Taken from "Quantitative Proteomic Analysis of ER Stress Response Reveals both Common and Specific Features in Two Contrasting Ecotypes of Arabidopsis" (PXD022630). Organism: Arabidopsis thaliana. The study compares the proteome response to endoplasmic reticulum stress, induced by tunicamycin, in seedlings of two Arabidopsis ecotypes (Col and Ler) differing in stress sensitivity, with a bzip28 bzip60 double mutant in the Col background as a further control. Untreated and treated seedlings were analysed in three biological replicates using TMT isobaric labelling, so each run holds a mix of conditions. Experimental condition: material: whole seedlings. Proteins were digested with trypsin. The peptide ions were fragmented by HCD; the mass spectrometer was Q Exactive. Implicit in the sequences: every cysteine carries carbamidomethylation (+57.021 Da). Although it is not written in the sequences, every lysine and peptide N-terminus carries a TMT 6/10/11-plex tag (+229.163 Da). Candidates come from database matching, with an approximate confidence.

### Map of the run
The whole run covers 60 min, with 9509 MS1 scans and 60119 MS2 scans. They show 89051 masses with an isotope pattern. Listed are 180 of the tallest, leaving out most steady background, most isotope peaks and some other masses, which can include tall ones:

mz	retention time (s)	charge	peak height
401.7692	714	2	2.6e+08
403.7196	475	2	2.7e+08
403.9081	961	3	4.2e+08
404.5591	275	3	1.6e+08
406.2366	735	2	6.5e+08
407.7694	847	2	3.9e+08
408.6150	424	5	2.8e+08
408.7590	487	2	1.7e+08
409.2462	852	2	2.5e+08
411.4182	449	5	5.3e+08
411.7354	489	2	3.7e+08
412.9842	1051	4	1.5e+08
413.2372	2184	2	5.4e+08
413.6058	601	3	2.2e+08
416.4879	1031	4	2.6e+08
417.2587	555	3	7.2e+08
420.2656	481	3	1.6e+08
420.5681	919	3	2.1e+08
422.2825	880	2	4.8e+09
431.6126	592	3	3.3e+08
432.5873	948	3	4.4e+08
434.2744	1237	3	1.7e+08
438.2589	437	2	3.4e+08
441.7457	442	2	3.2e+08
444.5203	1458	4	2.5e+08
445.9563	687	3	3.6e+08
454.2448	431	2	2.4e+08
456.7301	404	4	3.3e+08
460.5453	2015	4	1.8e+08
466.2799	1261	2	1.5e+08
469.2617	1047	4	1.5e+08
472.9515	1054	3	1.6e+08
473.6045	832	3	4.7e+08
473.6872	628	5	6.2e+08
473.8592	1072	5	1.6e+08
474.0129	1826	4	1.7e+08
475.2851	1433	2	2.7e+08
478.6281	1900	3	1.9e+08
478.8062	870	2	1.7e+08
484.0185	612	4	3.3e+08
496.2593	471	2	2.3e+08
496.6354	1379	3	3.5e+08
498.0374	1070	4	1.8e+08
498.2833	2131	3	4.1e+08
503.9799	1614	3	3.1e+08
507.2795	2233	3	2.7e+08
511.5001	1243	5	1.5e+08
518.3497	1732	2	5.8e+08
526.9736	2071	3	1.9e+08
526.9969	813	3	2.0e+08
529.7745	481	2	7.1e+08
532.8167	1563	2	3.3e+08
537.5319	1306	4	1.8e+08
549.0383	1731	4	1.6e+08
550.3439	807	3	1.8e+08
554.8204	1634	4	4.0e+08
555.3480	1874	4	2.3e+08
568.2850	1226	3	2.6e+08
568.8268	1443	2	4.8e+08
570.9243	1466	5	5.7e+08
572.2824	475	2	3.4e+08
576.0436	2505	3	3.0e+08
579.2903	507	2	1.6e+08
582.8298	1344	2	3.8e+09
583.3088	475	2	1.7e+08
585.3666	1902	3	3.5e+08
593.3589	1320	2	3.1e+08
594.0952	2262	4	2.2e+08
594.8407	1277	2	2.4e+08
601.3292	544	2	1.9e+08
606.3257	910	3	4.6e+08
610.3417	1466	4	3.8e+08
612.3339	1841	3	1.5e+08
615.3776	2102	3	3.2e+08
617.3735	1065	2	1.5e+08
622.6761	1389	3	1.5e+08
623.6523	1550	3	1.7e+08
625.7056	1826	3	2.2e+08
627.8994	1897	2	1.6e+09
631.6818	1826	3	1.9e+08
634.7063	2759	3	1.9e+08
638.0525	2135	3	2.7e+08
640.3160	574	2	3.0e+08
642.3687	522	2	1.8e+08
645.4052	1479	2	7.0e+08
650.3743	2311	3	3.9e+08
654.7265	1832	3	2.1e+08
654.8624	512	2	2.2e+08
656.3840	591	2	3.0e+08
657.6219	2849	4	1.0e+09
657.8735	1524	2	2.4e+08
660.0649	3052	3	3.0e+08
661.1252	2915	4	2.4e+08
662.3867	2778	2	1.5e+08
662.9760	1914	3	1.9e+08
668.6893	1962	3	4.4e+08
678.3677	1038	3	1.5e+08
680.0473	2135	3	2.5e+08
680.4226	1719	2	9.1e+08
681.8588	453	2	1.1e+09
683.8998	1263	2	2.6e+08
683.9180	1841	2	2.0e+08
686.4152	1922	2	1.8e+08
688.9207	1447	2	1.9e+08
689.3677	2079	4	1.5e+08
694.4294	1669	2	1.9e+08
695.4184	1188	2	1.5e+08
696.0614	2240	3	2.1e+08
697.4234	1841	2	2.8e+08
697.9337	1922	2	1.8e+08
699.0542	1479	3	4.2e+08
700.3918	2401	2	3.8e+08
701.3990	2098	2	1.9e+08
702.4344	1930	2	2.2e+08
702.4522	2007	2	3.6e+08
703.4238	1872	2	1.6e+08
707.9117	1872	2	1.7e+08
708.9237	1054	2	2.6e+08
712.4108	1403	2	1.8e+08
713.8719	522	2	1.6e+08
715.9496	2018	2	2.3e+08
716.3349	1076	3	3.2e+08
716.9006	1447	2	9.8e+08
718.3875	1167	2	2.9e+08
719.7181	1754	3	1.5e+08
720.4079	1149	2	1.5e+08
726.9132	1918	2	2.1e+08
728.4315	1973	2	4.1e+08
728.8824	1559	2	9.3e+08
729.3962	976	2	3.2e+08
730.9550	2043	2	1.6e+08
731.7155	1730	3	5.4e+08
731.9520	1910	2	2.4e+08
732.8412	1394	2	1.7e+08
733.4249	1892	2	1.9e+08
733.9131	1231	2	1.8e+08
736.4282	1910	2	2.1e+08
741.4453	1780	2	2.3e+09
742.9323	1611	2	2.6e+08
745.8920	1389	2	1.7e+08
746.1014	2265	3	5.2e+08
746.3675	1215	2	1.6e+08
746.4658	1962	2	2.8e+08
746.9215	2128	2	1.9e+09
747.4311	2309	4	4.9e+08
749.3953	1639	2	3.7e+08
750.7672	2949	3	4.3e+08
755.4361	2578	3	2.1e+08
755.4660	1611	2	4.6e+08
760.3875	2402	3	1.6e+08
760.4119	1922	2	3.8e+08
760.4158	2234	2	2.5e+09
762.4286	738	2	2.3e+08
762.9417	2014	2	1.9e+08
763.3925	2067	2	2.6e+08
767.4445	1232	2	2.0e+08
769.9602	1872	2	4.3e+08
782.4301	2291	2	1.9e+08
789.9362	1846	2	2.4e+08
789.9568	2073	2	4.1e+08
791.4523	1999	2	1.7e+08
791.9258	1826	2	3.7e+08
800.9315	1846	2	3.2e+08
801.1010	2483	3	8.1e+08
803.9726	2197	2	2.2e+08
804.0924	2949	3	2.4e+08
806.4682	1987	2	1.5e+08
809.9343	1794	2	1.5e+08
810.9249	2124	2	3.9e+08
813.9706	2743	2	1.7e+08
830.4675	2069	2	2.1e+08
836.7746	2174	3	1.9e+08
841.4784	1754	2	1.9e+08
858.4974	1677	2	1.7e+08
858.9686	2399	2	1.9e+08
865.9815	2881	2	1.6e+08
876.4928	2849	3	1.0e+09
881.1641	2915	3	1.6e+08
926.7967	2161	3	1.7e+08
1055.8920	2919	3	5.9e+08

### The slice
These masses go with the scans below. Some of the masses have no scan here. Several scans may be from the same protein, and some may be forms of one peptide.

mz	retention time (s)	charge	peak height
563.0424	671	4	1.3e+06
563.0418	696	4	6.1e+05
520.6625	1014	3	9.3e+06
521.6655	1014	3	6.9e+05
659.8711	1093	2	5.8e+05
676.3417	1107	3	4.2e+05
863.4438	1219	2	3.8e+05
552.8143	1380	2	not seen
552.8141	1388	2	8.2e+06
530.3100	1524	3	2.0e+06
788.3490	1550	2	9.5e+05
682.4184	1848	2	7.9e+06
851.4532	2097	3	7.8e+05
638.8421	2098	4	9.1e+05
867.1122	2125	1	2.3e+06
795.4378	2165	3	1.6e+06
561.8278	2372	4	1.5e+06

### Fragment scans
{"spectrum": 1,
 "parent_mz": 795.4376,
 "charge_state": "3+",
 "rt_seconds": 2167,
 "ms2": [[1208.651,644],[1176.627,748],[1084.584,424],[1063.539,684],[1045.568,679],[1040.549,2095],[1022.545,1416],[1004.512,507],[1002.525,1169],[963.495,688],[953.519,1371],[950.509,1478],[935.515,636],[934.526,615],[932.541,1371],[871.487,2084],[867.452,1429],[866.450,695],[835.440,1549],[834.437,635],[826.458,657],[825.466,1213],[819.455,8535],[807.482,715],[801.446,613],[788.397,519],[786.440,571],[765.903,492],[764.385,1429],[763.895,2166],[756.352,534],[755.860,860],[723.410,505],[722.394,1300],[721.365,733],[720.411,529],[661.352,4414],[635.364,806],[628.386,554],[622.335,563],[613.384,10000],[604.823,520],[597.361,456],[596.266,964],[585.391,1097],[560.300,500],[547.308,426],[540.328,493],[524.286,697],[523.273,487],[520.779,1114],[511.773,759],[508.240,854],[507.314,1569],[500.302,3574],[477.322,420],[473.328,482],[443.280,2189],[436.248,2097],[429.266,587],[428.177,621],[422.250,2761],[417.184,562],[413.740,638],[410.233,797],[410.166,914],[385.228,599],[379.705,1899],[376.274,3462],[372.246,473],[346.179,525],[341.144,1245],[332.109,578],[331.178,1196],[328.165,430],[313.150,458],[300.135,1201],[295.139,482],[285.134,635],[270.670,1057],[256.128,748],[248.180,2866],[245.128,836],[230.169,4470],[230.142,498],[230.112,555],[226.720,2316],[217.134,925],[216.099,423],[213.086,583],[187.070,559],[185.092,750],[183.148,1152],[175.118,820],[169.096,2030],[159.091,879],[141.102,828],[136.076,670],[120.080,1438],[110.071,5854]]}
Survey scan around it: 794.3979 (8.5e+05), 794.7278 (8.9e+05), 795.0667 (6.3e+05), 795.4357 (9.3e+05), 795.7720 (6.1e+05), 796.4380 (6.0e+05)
Annotation: 376.274 [y1 +K], 507.314 [y2 +M], 635.364 [y3 +Q], 722.394 [y4 +S], 819.455 [y5 +P], 410.233 [y5^2], 932.541 [y6 +I], 429.266 [b3 +AGA], 500.302 [b4 +A], 613.384 [b5 +I], 825.466 [b7 +PD], 953.519 [b8 +Q], 1040.549 [b9 +S], 1208.651 [b11 +PA], 801.446 [y5-H2O], 935.515 [b8-H2O], 1022.545 [b9-H2O], 585.391 [a5], 256.128 [internal SPA], 295.139 [internal QSP-H2O], 300.135 [internal PAM], 313.150 [internal QSP], 341.144 [internal PDQ], 428.177 [internal PDQS], 596.266 [internal PDQSPA], 230.169 [whole tag], 723.410 [y4 13C], 826.458 [b7 13C]
Putative peptide: AGAAIPDQSPAMIIPSQMK, probability 0.99
Probable second peptide in the scan: EYVVDVWSGNHPFYLGNR [z=3] - 175.118 [y1], 346.179 [y3], 622.335 [y5], 720.411 [b4], 835.440 [b5], 866.450 [y7]

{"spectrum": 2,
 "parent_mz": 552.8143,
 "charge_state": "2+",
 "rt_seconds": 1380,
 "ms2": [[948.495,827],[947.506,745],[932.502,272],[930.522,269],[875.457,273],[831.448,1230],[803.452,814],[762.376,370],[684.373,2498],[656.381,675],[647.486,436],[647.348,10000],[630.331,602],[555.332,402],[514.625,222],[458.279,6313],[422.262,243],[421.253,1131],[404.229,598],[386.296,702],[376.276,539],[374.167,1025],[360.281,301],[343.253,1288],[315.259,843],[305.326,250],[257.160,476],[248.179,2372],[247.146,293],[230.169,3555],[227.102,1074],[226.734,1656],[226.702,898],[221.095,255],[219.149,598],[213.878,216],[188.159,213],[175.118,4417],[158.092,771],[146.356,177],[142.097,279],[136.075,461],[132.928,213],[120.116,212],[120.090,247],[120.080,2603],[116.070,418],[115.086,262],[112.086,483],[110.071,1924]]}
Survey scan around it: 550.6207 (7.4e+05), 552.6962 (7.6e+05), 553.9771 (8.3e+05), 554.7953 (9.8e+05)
Annotation: 175.118 [y1 +R], 421.253 [y3 +FV], 647.348 [y5 +PE], 762.376 [y6 +D], 343.253 [b1 +L], 458.279 [b2 +D], 555.332 [b3 +P], 684.373 [b4 +E], 831.448 [b5 +F], 158.092 [y1-NH3], 257.160 [y2-NH3], 404.229 [y3-NH3], 315.259 [a1], 656.381 [a4], 803.452 [a5], 219.149 [internal FV-CO], 227.102 [internal PE], 247.146 [internal FV], 374.167 [internal PEF], 112.086 [immonium R-NH3], 120.080 [immonium F], 230.169 [whole tag], 422.262 [y3 13C]
Putative peptide: LDPEFVR, probability 0.99

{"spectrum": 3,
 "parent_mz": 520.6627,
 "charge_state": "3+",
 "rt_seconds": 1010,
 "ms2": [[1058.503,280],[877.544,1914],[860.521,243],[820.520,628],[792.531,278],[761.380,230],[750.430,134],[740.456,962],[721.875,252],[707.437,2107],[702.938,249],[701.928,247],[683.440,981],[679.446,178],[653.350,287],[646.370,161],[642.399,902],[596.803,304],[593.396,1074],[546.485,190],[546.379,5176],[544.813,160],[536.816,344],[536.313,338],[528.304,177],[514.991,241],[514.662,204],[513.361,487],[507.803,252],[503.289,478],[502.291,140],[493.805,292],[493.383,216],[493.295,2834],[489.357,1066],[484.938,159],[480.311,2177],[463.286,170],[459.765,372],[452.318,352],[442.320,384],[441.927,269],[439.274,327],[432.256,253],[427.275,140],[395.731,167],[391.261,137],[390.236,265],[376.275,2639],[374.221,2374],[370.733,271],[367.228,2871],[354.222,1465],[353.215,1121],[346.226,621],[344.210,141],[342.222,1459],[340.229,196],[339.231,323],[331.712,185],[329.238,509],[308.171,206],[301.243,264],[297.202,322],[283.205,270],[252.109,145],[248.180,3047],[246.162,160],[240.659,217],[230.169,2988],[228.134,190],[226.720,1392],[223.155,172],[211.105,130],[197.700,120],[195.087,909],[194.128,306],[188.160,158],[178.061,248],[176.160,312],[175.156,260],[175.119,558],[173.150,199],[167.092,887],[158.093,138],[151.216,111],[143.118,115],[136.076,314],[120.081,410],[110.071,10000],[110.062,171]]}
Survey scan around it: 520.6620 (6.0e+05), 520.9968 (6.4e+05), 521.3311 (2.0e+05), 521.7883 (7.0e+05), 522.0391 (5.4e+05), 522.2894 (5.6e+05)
Annotation: 376.275 [y1 +K], 489.357 [y2 +I], 546.379 [y3 +G], 683.440 [y4 +H], 342.222 [y4^2], 740.456 [y5 +G], 370.733 [y5^2], 427.275 [y6^2 +L], 367.228 [b1 +H], 480.311 [b2 +I], 240.659 [b2^2], 593.396 [b3 +L], 297.202 [b3^2], 707.437 [b4 +N], 354.222 [b4^2], 820.520 [b5 +L], 877.544 [b6 +G], 439.274 [b6^2], 507.803 [b7^2 +H], 536.313 [b8^2 +G], 860.521 [b6-NH3], 339.231 [a1], 452.318 [a2], 679.446 [a4], 792.531 [a5], 514.662 [precursor-H2O^3], 514.991 [precursor-NH3^3], 167.092 [internal GH-CO], 195.087 [internal GH], 228.134 [internal LN], 252.109 [internal GHG], 308.171 [internal LGH], 110.071 [immonium H], 230.169 [whole tag], 536.816 [b8^2 13C]
Putative peptide: HILNLGHGIK, probability 0.99

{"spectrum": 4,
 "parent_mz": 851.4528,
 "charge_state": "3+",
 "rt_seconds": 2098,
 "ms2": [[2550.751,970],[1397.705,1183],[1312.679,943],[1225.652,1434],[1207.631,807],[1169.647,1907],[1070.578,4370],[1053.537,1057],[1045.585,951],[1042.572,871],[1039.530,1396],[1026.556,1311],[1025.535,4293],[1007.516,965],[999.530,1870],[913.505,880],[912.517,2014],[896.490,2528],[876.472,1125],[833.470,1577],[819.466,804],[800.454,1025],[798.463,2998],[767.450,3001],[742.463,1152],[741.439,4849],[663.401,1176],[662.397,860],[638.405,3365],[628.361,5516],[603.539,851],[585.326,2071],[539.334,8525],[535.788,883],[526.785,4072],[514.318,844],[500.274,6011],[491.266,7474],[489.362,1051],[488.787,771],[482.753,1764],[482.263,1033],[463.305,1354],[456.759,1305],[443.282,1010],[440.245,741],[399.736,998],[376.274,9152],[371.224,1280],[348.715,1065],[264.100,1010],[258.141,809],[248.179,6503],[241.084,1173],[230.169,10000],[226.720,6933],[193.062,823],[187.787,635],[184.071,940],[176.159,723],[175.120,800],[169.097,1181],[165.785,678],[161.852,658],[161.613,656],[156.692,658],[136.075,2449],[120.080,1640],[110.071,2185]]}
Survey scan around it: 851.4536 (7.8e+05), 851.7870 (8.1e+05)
Annotation: 376.274 [y1 +K], 539.334 [y2 +Y], 638.405 [y3 +V], 767.450 [y4 +E], 896.490 [y5 +E], 1025.535 [y6 +E], 1225.652 [y8 +SI], 1312.679 [y9 +S], 443.282 [b2 +VN], 514.318 [b3 +A], 628.361 [b4 +N], 741.439 [b5 +I], 798.463 [b6 +G], 912.517 [b7 +N], 999.530 [b8 +S], 1070.578 [b9 +A], 1169.647 [b10 +V], 1007.516 [y6-H2O], 1207.631 [y8-H2O], 1397.705 [b13-NH3], 1042.572 [a9], 258.141 [internal SAV], 136.075 [immonium Y], 230.169 [whole tag], 913.505 [b7 13C], 1026.556 [y6 13C]
Putative peptide: VNANIGNSAVASSIEEEVYK, probability 0.99

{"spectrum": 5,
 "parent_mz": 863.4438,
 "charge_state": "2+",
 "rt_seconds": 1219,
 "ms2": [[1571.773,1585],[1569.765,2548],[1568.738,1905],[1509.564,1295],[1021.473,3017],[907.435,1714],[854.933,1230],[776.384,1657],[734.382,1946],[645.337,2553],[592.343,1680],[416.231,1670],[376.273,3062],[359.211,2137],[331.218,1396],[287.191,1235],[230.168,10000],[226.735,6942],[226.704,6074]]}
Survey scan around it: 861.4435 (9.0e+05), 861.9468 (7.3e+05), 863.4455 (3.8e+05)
Annotation: 376.273 [y1 +K], 592.343 [y3 +SE], 287.191 [b1 +G], 416.231 [b2 +E], 645.337 [b4 +TQ], 776.384 [b5 +M], 907.435 [b6 +M], 1021.473 [b7 +N], 854.933 [precursor-NH3^2], 230.168 [whole tag]
Putative peptide: GETQMMNLSEK, probability 0.99

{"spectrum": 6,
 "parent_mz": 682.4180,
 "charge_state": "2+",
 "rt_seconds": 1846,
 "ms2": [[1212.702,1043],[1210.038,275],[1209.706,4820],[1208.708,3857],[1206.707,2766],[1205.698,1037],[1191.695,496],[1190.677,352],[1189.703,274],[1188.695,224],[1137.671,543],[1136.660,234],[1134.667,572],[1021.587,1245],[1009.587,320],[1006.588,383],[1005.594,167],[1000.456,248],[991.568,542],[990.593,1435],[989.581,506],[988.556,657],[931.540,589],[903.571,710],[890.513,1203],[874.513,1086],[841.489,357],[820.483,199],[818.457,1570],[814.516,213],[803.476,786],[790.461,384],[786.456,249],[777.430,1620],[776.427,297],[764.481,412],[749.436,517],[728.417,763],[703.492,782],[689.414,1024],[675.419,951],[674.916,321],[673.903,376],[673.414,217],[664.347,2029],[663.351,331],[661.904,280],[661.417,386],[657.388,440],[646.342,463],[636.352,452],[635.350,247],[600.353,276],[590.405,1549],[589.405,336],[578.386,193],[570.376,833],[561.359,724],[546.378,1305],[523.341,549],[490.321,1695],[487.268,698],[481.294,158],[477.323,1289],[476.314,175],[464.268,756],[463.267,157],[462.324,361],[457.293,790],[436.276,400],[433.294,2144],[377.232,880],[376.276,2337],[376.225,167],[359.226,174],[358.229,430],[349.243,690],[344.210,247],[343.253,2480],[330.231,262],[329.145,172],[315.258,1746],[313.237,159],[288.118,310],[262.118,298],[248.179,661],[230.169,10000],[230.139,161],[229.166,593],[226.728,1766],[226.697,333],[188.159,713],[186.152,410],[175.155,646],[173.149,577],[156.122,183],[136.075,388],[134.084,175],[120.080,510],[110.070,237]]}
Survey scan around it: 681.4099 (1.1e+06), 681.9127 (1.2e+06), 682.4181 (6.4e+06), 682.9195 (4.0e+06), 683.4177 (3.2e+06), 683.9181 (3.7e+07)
Annotation: 376.276 [y1 +K], 433.294 [y2 +G], 546.378 [y3 +L], 675.419 [y4 +E], 803.476 [y5 +Q], 874.513 [y6 +A], 1021.587 [y7 +F], 343.253 [b1 +L], 490.321 [b2 +F], 561.359 [b3 +A], 689.414 [b4 +Q], 818.457 [b5 +E], 931.540 [b6 +L], 988.556 [b7 +G], 786.456 [y5-NH3], 315.258 [a1], 462.324 [a2], 661.417 [a4], 790.461 [a5], 673.414 [precursor-H2O^2], 673.903 [precursor-NH3^2], 329.145 [internal AQE], 120.080 [immonium F], 230.169 [whole tag]
Putative peptide: LFAQELGK, probability 0.99

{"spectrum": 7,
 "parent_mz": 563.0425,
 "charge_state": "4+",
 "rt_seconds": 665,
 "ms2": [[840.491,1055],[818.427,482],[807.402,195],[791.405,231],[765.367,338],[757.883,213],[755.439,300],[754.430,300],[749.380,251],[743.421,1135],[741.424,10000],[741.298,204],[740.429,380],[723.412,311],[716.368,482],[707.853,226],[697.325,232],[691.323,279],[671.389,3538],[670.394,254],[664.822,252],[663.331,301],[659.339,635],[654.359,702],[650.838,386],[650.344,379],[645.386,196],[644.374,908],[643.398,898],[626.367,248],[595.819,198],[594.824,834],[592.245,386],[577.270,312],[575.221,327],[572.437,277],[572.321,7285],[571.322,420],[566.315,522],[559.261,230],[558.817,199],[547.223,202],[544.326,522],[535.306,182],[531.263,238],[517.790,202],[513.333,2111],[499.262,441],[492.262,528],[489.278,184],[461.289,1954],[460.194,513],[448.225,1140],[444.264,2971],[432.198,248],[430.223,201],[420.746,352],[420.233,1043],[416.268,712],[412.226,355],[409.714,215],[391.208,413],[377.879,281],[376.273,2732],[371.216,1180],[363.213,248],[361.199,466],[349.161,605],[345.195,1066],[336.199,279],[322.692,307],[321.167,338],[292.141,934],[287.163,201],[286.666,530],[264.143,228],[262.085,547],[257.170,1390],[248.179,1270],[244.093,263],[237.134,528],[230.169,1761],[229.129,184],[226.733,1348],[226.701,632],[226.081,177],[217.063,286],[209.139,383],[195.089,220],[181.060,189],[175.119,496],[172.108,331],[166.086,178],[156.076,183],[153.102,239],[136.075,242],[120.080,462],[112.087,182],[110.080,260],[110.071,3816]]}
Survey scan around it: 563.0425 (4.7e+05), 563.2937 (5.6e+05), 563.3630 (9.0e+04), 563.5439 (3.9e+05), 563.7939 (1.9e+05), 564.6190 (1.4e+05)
Annotation: 376.273 [y1 +K], 513.333 [y2 +H], 257.170 [y2^2], 644.374 [y3 +M], 322.692 [y3^2], 741.424 [y4 +P], 371.216 [y4^2], 840.491 [y5 +V], 420.746 [y5^2], 489.278 [y6^2 +H], 517.790 [y7^2 +G], 566.315 [y8^2 +P], 377.879 [y8^3], 594.824 [y9^2 +G], 659.339 [y10^2 +E], 716.368 [y11^2 +N], 345.195 [b1 +D], 444.264 [b2 +V], 572.321 [b3 +Q], 671.389 [b4 +V], 818.427 [b5 +M(ox)], 626.367 [y3-H2O], 723.412 [y4-H2O], 650.344 [y10-H2O^2], 650.838 [y10-NH3^2], 707.853 [y11-NH3^2], 654.359 [b4-NH3], 754.430 [b5-CH4SO], 416.268 [a2], 544.326 [a3], 643.398 [a4], 195.089 [internal GH], 209.139 [internal HV-CO], 226.081 [internal NE-H2O], 237.134 [internal HV], 244.093 [internal NE], 262.085 [internal M(ox)N], 292.141 [internal PGH], 349.161 [internal GPGH], 391.208 [internal PGHV], 110.071 [immonium H], 230.169 [whole tag], 645.386 [y3 13C]
Putative peptide: DVQVM(ox)NEGPGHVPMHK, probability 0.99

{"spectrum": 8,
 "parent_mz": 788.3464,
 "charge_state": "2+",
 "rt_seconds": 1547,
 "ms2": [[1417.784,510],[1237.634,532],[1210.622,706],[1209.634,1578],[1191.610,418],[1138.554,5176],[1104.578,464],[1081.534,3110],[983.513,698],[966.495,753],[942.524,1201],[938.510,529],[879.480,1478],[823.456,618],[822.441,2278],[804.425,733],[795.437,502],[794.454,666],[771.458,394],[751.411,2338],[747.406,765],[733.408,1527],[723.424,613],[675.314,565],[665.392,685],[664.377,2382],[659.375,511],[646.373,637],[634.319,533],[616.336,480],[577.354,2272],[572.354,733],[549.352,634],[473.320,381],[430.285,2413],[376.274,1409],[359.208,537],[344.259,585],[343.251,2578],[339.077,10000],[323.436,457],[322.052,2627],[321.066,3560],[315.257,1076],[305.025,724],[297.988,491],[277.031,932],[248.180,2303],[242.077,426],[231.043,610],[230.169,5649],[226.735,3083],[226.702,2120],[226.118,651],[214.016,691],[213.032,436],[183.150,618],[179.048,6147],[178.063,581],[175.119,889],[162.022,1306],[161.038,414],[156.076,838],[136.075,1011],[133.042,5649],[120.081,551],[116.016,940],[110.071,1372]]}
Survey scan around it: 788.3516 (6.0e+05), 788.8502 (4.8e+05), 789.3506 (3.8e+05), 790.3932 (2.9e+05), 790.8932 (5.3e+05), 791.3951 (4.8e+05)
Annotation: 179.048 [y1 +C], 339.077 [y2 +C], 343.251 [b1 +I], 430.285 [b2 +S], 577.354 [b3 +F], 664.377 [b4 +S], 751.411 [b5 +S], 822.441 [b6 +A], 879.480 [b7 +G], 966.495 [b8 +S], 1081.534 [b9 +D], 1138.554 [b10 +G], 1237.634 [b11 +V], 161.038 [y1-H2O], 321.066 [y2-H2O], 646.373 [b4-H2O], 733.408 [b5-H2O], 804.425 [b6-H2O], 315.257 [a1], 549.352 [a3], 723.424 [a5], 794.454 [a6], 938.510 [a8], 1209.634 [a11], 120.081 [immonium F], 133.042 [immonium C(cam)], 230.169 [whole tag], 344.259 [b1 13C], 665.392 [b4 13C], 823.456 [b6 13C], 1210.622 [a11 13C]
Putative peptide: ISFSSAGSDGVCC, probability 0.99

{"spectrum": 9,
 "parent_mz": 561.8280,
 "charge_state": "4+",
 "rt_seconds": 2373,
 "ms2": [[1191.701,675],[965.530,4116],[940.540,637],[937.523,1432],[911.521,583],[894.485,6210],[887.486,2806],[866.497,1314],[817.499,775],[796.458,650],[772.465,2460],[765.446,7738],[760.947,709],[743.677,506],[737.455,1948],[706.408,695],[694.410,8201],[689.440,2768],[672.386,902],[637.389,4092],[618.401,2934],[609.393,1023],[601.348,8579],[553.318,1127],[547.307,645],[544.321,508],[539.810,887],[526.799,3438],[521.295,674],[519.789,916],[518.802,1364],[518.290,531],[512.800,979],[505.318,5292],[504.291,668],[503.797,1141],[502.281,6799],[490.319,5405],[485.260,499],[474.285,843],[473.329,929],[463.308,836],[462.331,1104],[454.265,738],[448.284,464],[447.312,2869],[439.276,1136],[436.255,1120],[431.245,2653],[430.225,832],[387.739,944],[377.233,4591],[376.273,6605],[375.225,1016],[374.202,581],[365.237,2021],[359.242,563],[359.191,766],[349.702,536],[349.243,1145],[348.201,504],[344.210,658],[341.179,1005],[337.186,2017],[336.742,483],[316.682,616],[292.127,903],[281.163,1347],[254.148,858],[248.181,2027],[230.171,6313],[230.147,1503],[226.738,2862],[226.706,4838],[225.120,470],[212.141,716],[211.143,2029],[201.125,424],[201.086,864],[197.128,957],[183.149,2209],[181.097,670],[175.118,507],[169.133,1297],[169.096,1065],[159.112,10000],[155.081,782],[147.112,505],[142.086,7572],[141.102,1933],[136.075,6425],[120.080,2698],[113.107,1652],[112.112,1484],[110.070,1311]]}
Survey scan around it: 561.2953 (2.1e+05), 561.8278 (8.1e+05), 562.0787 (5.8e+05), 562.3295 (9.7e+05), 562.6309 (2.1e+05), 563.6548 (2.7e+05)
Annotation: 376.273 [y1 +K], 505.318 [y2 +E], 618.401 [y3 +L], 689.440 [y4 +A], 817.499 [y5 +Q], 454.265 [y15^4], 344.210 [b1 +N], 431.245 [b2 +S], 502.281 [b3 +A], 601.348 [b4 +V], 359.242 [y1-NH3], 765.446 [y12-NH3^2], 485.260 [b3-NH3], 937.523 [b8-H2O], 474.285 [a3], 254.148 [internal PVG], 374.202 [internal PIY], 136.075 [immonium Y], 230.171 [whole tag]
Putative peptide: NSAVPVGTVPIYQALEK, probability 0.99

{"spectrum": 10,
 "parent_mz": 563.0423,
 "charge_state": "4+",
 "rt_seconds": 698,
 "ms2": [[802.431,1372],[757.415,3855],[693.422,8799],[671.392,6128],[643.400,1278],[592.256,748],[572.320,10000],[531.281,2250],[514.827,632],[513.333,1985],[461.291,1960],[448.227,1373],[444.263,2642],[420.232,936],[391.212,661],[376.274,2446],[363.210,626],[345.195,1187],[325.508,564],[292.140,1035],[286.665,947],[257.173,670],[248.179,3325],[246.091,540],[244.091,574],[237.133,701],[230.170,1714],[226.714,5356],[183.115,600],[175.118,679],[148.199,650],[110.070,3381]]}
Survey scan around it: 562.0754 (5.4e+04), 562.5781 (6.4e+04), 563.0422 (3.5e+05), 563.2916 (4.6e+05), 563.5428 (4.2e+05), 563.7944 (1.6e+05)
Same precursor as scan 7. A modification may sit on another residue here, which would move the fragments between the two sites. Shared peaks include scan 7's b1, b2, b3, b4, y1, y2 and y2^2.
Annotation: 376.274 [y1 +K], 513.333 [y2 +H], 257.173 [y2^2], 757.415 [y4 +PM(ox)], 345.195 [b1 +D], 444.263 [b2 +V], 572.320 [b3 +Q], 671.392 [b4 +V], 802.431 [b5 +M], 693.422 [y4-CH4SO], 420.232 [y5-NH3^2], 643.400 [a4], 237.133 [internal HV], 244.091 [internal NE], 246.091 [internal MN], 292.140 [internal PGH], 391.212 [internal PGHV], 110.070 [immonium H], 230.170 [whole tag]
Putative peptide: DVQVMNEGPGHVPM(ox)HK, probability 0.99

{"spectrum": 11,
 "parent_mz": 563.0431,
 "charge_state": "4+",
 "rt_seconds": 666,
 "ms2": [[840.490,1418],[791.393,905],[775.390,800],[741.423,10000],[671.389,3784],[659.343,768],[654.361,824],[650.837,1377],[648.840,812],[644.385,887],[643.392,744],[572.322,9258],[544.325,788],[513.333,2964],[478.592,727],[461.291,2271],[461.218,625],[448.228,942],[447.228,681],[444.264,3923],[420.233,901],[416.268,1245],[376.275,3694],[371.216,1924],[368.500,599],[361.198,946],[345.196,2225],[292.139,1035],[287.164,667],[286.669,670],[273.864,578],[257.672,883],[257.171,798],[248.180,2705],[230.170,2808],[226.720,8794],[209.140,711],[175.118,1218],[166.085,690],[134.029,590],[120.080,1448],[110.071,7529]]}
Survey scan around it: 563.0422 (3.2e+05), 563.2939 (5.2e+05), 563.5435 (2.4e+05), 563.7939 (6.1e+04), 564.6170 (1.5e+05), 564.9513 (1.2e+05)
The same precursor as scan 7 and at about the same time. The peaks in common include scan 7's b4, y1, y2, y2^2, y4, y4^2, y5 and y10^2.
Annotation: 376.275 [y1 +K], 513.333 [y2 +H], 257.171 [y2^2], 741.423 [y4 +PM], 371.216 [y4^2], 840.490 [y5 +V], 659.343 [y10^2], 345.196 [b1 +D], 444.264 [b2 +V], 572.322 [b3 +Q], 671.389 [b4 +V], 650.837 [y10-NH3^2], 654.361 [b4-NH3], 416.268 [a2], 544.325 [a3], 643.392 [a4], 292.139 [internal PGH], 110.071 [immonium H], 230.170 [whole tag]
Putative peptide: DVQVM(ox)NEGPGHVPMHK, probability 0.99

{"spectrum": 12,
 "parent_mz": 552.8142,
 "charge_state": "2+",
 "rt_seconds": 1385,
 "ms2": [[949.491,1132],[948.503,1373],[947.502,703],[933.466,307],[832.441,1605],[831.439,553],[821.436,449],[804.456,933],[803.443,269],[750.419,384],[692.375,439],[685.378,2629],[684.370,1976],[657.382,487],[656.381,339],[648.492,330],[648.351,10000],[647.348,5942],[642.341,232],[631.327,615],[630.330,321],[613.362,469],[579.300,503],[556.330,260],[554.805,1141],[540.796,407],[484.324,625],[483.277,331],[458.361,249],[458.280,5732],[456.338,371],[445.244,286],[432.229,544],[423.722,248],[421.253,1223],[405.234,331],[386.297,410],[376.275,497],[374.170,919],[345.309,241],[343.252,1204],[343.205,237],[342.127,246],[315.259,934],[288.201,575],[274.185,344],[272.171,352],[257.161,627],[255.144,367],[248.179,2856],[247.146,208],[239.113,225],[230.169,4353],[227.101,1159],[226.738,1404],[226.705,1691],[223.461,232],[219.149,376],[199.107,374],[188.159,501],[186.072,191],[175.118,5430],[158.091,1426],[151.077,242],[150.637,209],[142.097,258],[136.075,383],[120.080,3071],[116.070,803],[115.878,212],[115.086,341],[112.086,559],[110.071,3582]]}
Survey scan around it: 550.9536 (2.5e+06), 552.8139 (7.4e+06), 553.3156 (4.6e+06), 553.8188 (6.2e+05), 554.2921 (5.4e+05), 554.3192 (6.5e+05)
The same precursor as scan 2 and at about the same time. Shared peaks include that scan's b1, b2, b4, b5, y1, y3 and y5.
Annotation: 175.118 [y1 +R], 274.185 [y2 +V], 421.253 [y3 +F], 647.348 [y5 +PE], 343.252 [b1 +L], 458.280 [b2 +D], 684.370 [b4 +PE], 831.439 [b5 +F], 158.091 [y1-NH3], 257.161 [y2-NH3], 315.259 [a1], 656.381 [a4], 803.443 [a5], 342.127 [internal DPE], 374.170 [internal PEF], 112.086 [immonium R-NH3], 120.080 [immonium F], 230.169 [whole tag]
Putative peptide: LDPEFVR, probability 0.99

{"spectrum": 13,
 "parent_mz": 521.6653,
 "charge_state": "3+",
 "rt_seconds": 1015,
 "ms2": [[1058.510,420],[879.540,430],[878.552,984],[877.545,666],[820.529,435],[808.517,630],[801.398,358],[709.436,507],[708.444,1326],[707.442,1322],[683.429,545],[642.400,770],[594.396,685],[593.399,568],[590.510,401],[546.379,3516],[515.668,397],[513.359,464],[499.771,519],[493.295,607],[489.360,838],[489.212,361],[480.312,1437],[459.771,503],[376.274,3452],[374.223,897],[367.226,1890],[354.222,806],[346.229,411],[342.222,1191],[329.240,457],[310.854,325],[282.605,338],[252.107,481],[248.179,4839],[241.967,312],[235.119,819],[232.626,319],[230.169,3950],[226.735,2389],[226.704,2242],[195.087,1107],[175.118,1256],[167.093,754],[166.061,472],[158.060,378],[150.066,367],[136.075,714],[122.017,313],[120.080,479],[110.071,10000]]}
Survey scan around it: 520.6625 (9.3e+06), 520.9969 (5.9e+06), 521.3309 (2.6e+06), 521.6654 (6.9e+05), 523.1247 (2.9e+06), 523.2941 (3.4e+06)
Annotation: 376.274 [y1 +K], 489.360 [y2 +I], 546.379 [y3 +G], 683.429 [y4 +H], 342.222 [y4^2], 367.226 [b1 +H], 480.312 [b2 +I], 593.399 [b3 +L], 707.442 [b4 +N], 354.222 [b4^2], 820.529 [b5 +L], 877.545 [b6 +G], 167.093 [internal GH-CO], 195.087 [internal GH], 252.107 [internal GHG], 110.071 [immonium H], 230.169 [whole tag], 594.396 [b3 13C], 708.444 [b4 13C], 709.436 [b4 13C2], 878.552 [b6 13C], 879.540 [b6 13C2]
Putative peptide: HILNLGHGIK at M+3, probability 0.99

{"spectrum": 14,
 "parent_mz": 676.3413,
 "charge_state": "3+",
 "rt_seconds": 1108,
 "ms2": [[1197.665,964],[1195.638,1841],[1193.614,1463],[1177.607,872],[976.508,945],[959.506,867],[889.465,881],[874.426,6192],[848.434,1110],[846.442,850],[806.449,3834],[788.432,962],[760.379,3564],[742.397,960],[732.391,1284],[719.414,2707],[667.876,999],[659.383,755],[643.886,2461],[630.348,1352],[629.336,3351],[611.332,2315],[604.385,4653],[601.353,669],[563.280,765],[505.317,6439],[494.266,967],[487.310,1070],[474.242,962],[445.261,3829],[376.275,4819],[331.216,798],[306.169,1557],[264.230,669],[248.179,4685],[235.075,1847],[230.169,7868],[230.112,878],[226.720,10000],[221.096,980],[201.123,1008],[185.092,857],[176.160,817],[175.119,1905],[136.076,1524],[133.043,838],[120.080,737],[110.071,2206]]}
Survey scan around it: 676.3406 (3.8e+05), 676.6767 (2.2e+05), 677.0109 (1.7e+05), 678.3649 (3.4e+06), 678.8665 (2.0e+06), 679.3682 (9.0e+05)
Annotation: 376.275 [y1 +K], 505.317 [y2 +E], 604.385 [y3 +V], 719.414 [y4 +D], 806.449 [y5 +S], 331.216 [b1 +T], 445.261 [b2 +N], 629.336 [b4 +PS], 760.379 [b5 +M], 874.426 [b6 +N], 487.310 [y2-H2O], 788.432 [y5-H2O], 976.508 [y7-CH4SO], 611.332 [b4-H2O], 601.353 [a4], 732.391 [a5], 846.442 [a6], 185.092 [internal PS], 201.123 [internal LS], 235.075 [internal SM(ox)], 230.169 [whole tag], 630.348 [b4 13C]
Putative peptide: TNPSMNLSM(ox)SDVEK, probability 0.99

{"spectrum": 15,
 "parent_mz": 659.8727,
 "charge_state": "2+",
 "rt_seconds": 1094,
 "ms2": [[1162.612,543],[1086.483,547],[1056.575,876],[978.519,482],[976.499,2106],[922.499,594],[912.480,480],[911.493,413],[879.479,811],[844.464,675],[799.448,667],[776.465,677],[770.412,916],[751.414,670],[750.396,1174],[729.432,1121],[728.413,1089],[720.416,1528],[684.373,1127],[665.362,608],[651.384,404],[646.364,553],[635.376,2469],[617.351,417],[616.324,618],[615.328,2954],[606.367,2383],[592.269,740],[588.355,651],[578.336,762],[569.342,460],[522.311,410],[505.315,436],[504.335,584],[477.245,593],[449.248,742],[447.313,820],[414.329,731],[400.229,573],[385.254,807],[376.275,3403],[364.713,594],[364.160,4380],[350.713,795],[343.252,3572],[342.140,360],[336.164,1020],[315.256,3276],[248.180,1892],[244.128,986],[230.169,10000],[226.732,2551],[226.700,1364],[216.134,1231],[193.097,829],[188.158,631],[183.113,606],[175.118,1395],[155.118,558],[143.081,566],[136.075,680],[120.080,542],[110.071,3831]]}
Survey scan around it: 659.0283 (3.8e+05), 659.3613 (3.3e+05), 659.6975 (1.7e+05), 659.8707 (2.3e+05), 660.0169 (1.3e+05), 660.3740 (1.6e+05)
Annotation: 376.275 [y1 +K], 504.335 [y2 +Q], 635.376 [y3 +M], 750.396 [y4 +N(deam)], 976.499 [y6 +PE], 343.252 [b1 +I], 569.342 [b3 +PE], 684.373 [b4 +N(deam)], 315.256 [a1], 230.169 [whole tag]
Putative peptide: IPEN(deam)MQK, probability 0.99

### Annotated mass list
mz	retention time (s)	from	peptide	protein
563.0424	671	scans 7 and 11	DVQVM(ox)NEGPGHVPMHK	THIC
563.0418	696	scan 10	DVQVMNEGPGHVPM(ox)HK	THIC
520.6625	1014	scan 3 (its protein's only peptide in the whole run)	HILNLGHGIK	HEME2 (rests on one peptide)
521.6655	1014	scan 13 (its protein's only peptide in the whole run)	HILNLGHGIK at M+3	HEME2 (rests on one peptide)
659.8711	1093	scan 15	IPEN(deam)MQK	THIC
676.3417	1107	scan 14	TNPSMNLSM(ox)SDVEK	ARP7
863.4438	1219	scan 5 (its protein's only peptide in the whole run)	GETQMMNLSEK	peptidyl-tRNA hydrolase (A0A7G2FBQ3) (rests on one peptide)
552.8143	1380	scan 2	LDPEFVR	THIC
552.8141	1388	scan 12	LDPEFVR	THIC
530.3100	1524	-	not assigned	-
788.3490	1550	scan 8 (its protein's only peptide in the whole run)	ISFSSAGSDGVCC	hypothetical protein (A0A7G2F972) (rests on one peptide)
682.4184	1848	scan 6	LFAQELGK	ARP7
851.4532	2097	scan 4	VNANIGNSAVASSIEEEVYK	THIC
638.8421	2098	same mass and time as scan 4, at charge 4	VNANIGNSAVASSIEEEVYK	THIC
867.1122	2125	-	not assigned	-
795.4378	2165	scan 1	AGAAIPDQSPAMIIPSQMK	ARP7
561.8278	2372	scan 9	NSAVPVGTVPIYQALEK	THIC

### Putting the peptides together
- Scans 1, 6 and 14: 3 peptides of Actin-related protein 7 (ARP7, Q8L4Y5). These scans cover residues 15-33 and 176-197 of its 363 residues.
- Scans 2, 4, 7, 9, 10, 11, 12 and 15: 5 peptides of Phosphomethylpyrimidine synthase, chloroplastic (THIC, O82392). These scans cover residues 187-193, 225-244, 275-291 and 416-438 of its 644 residues.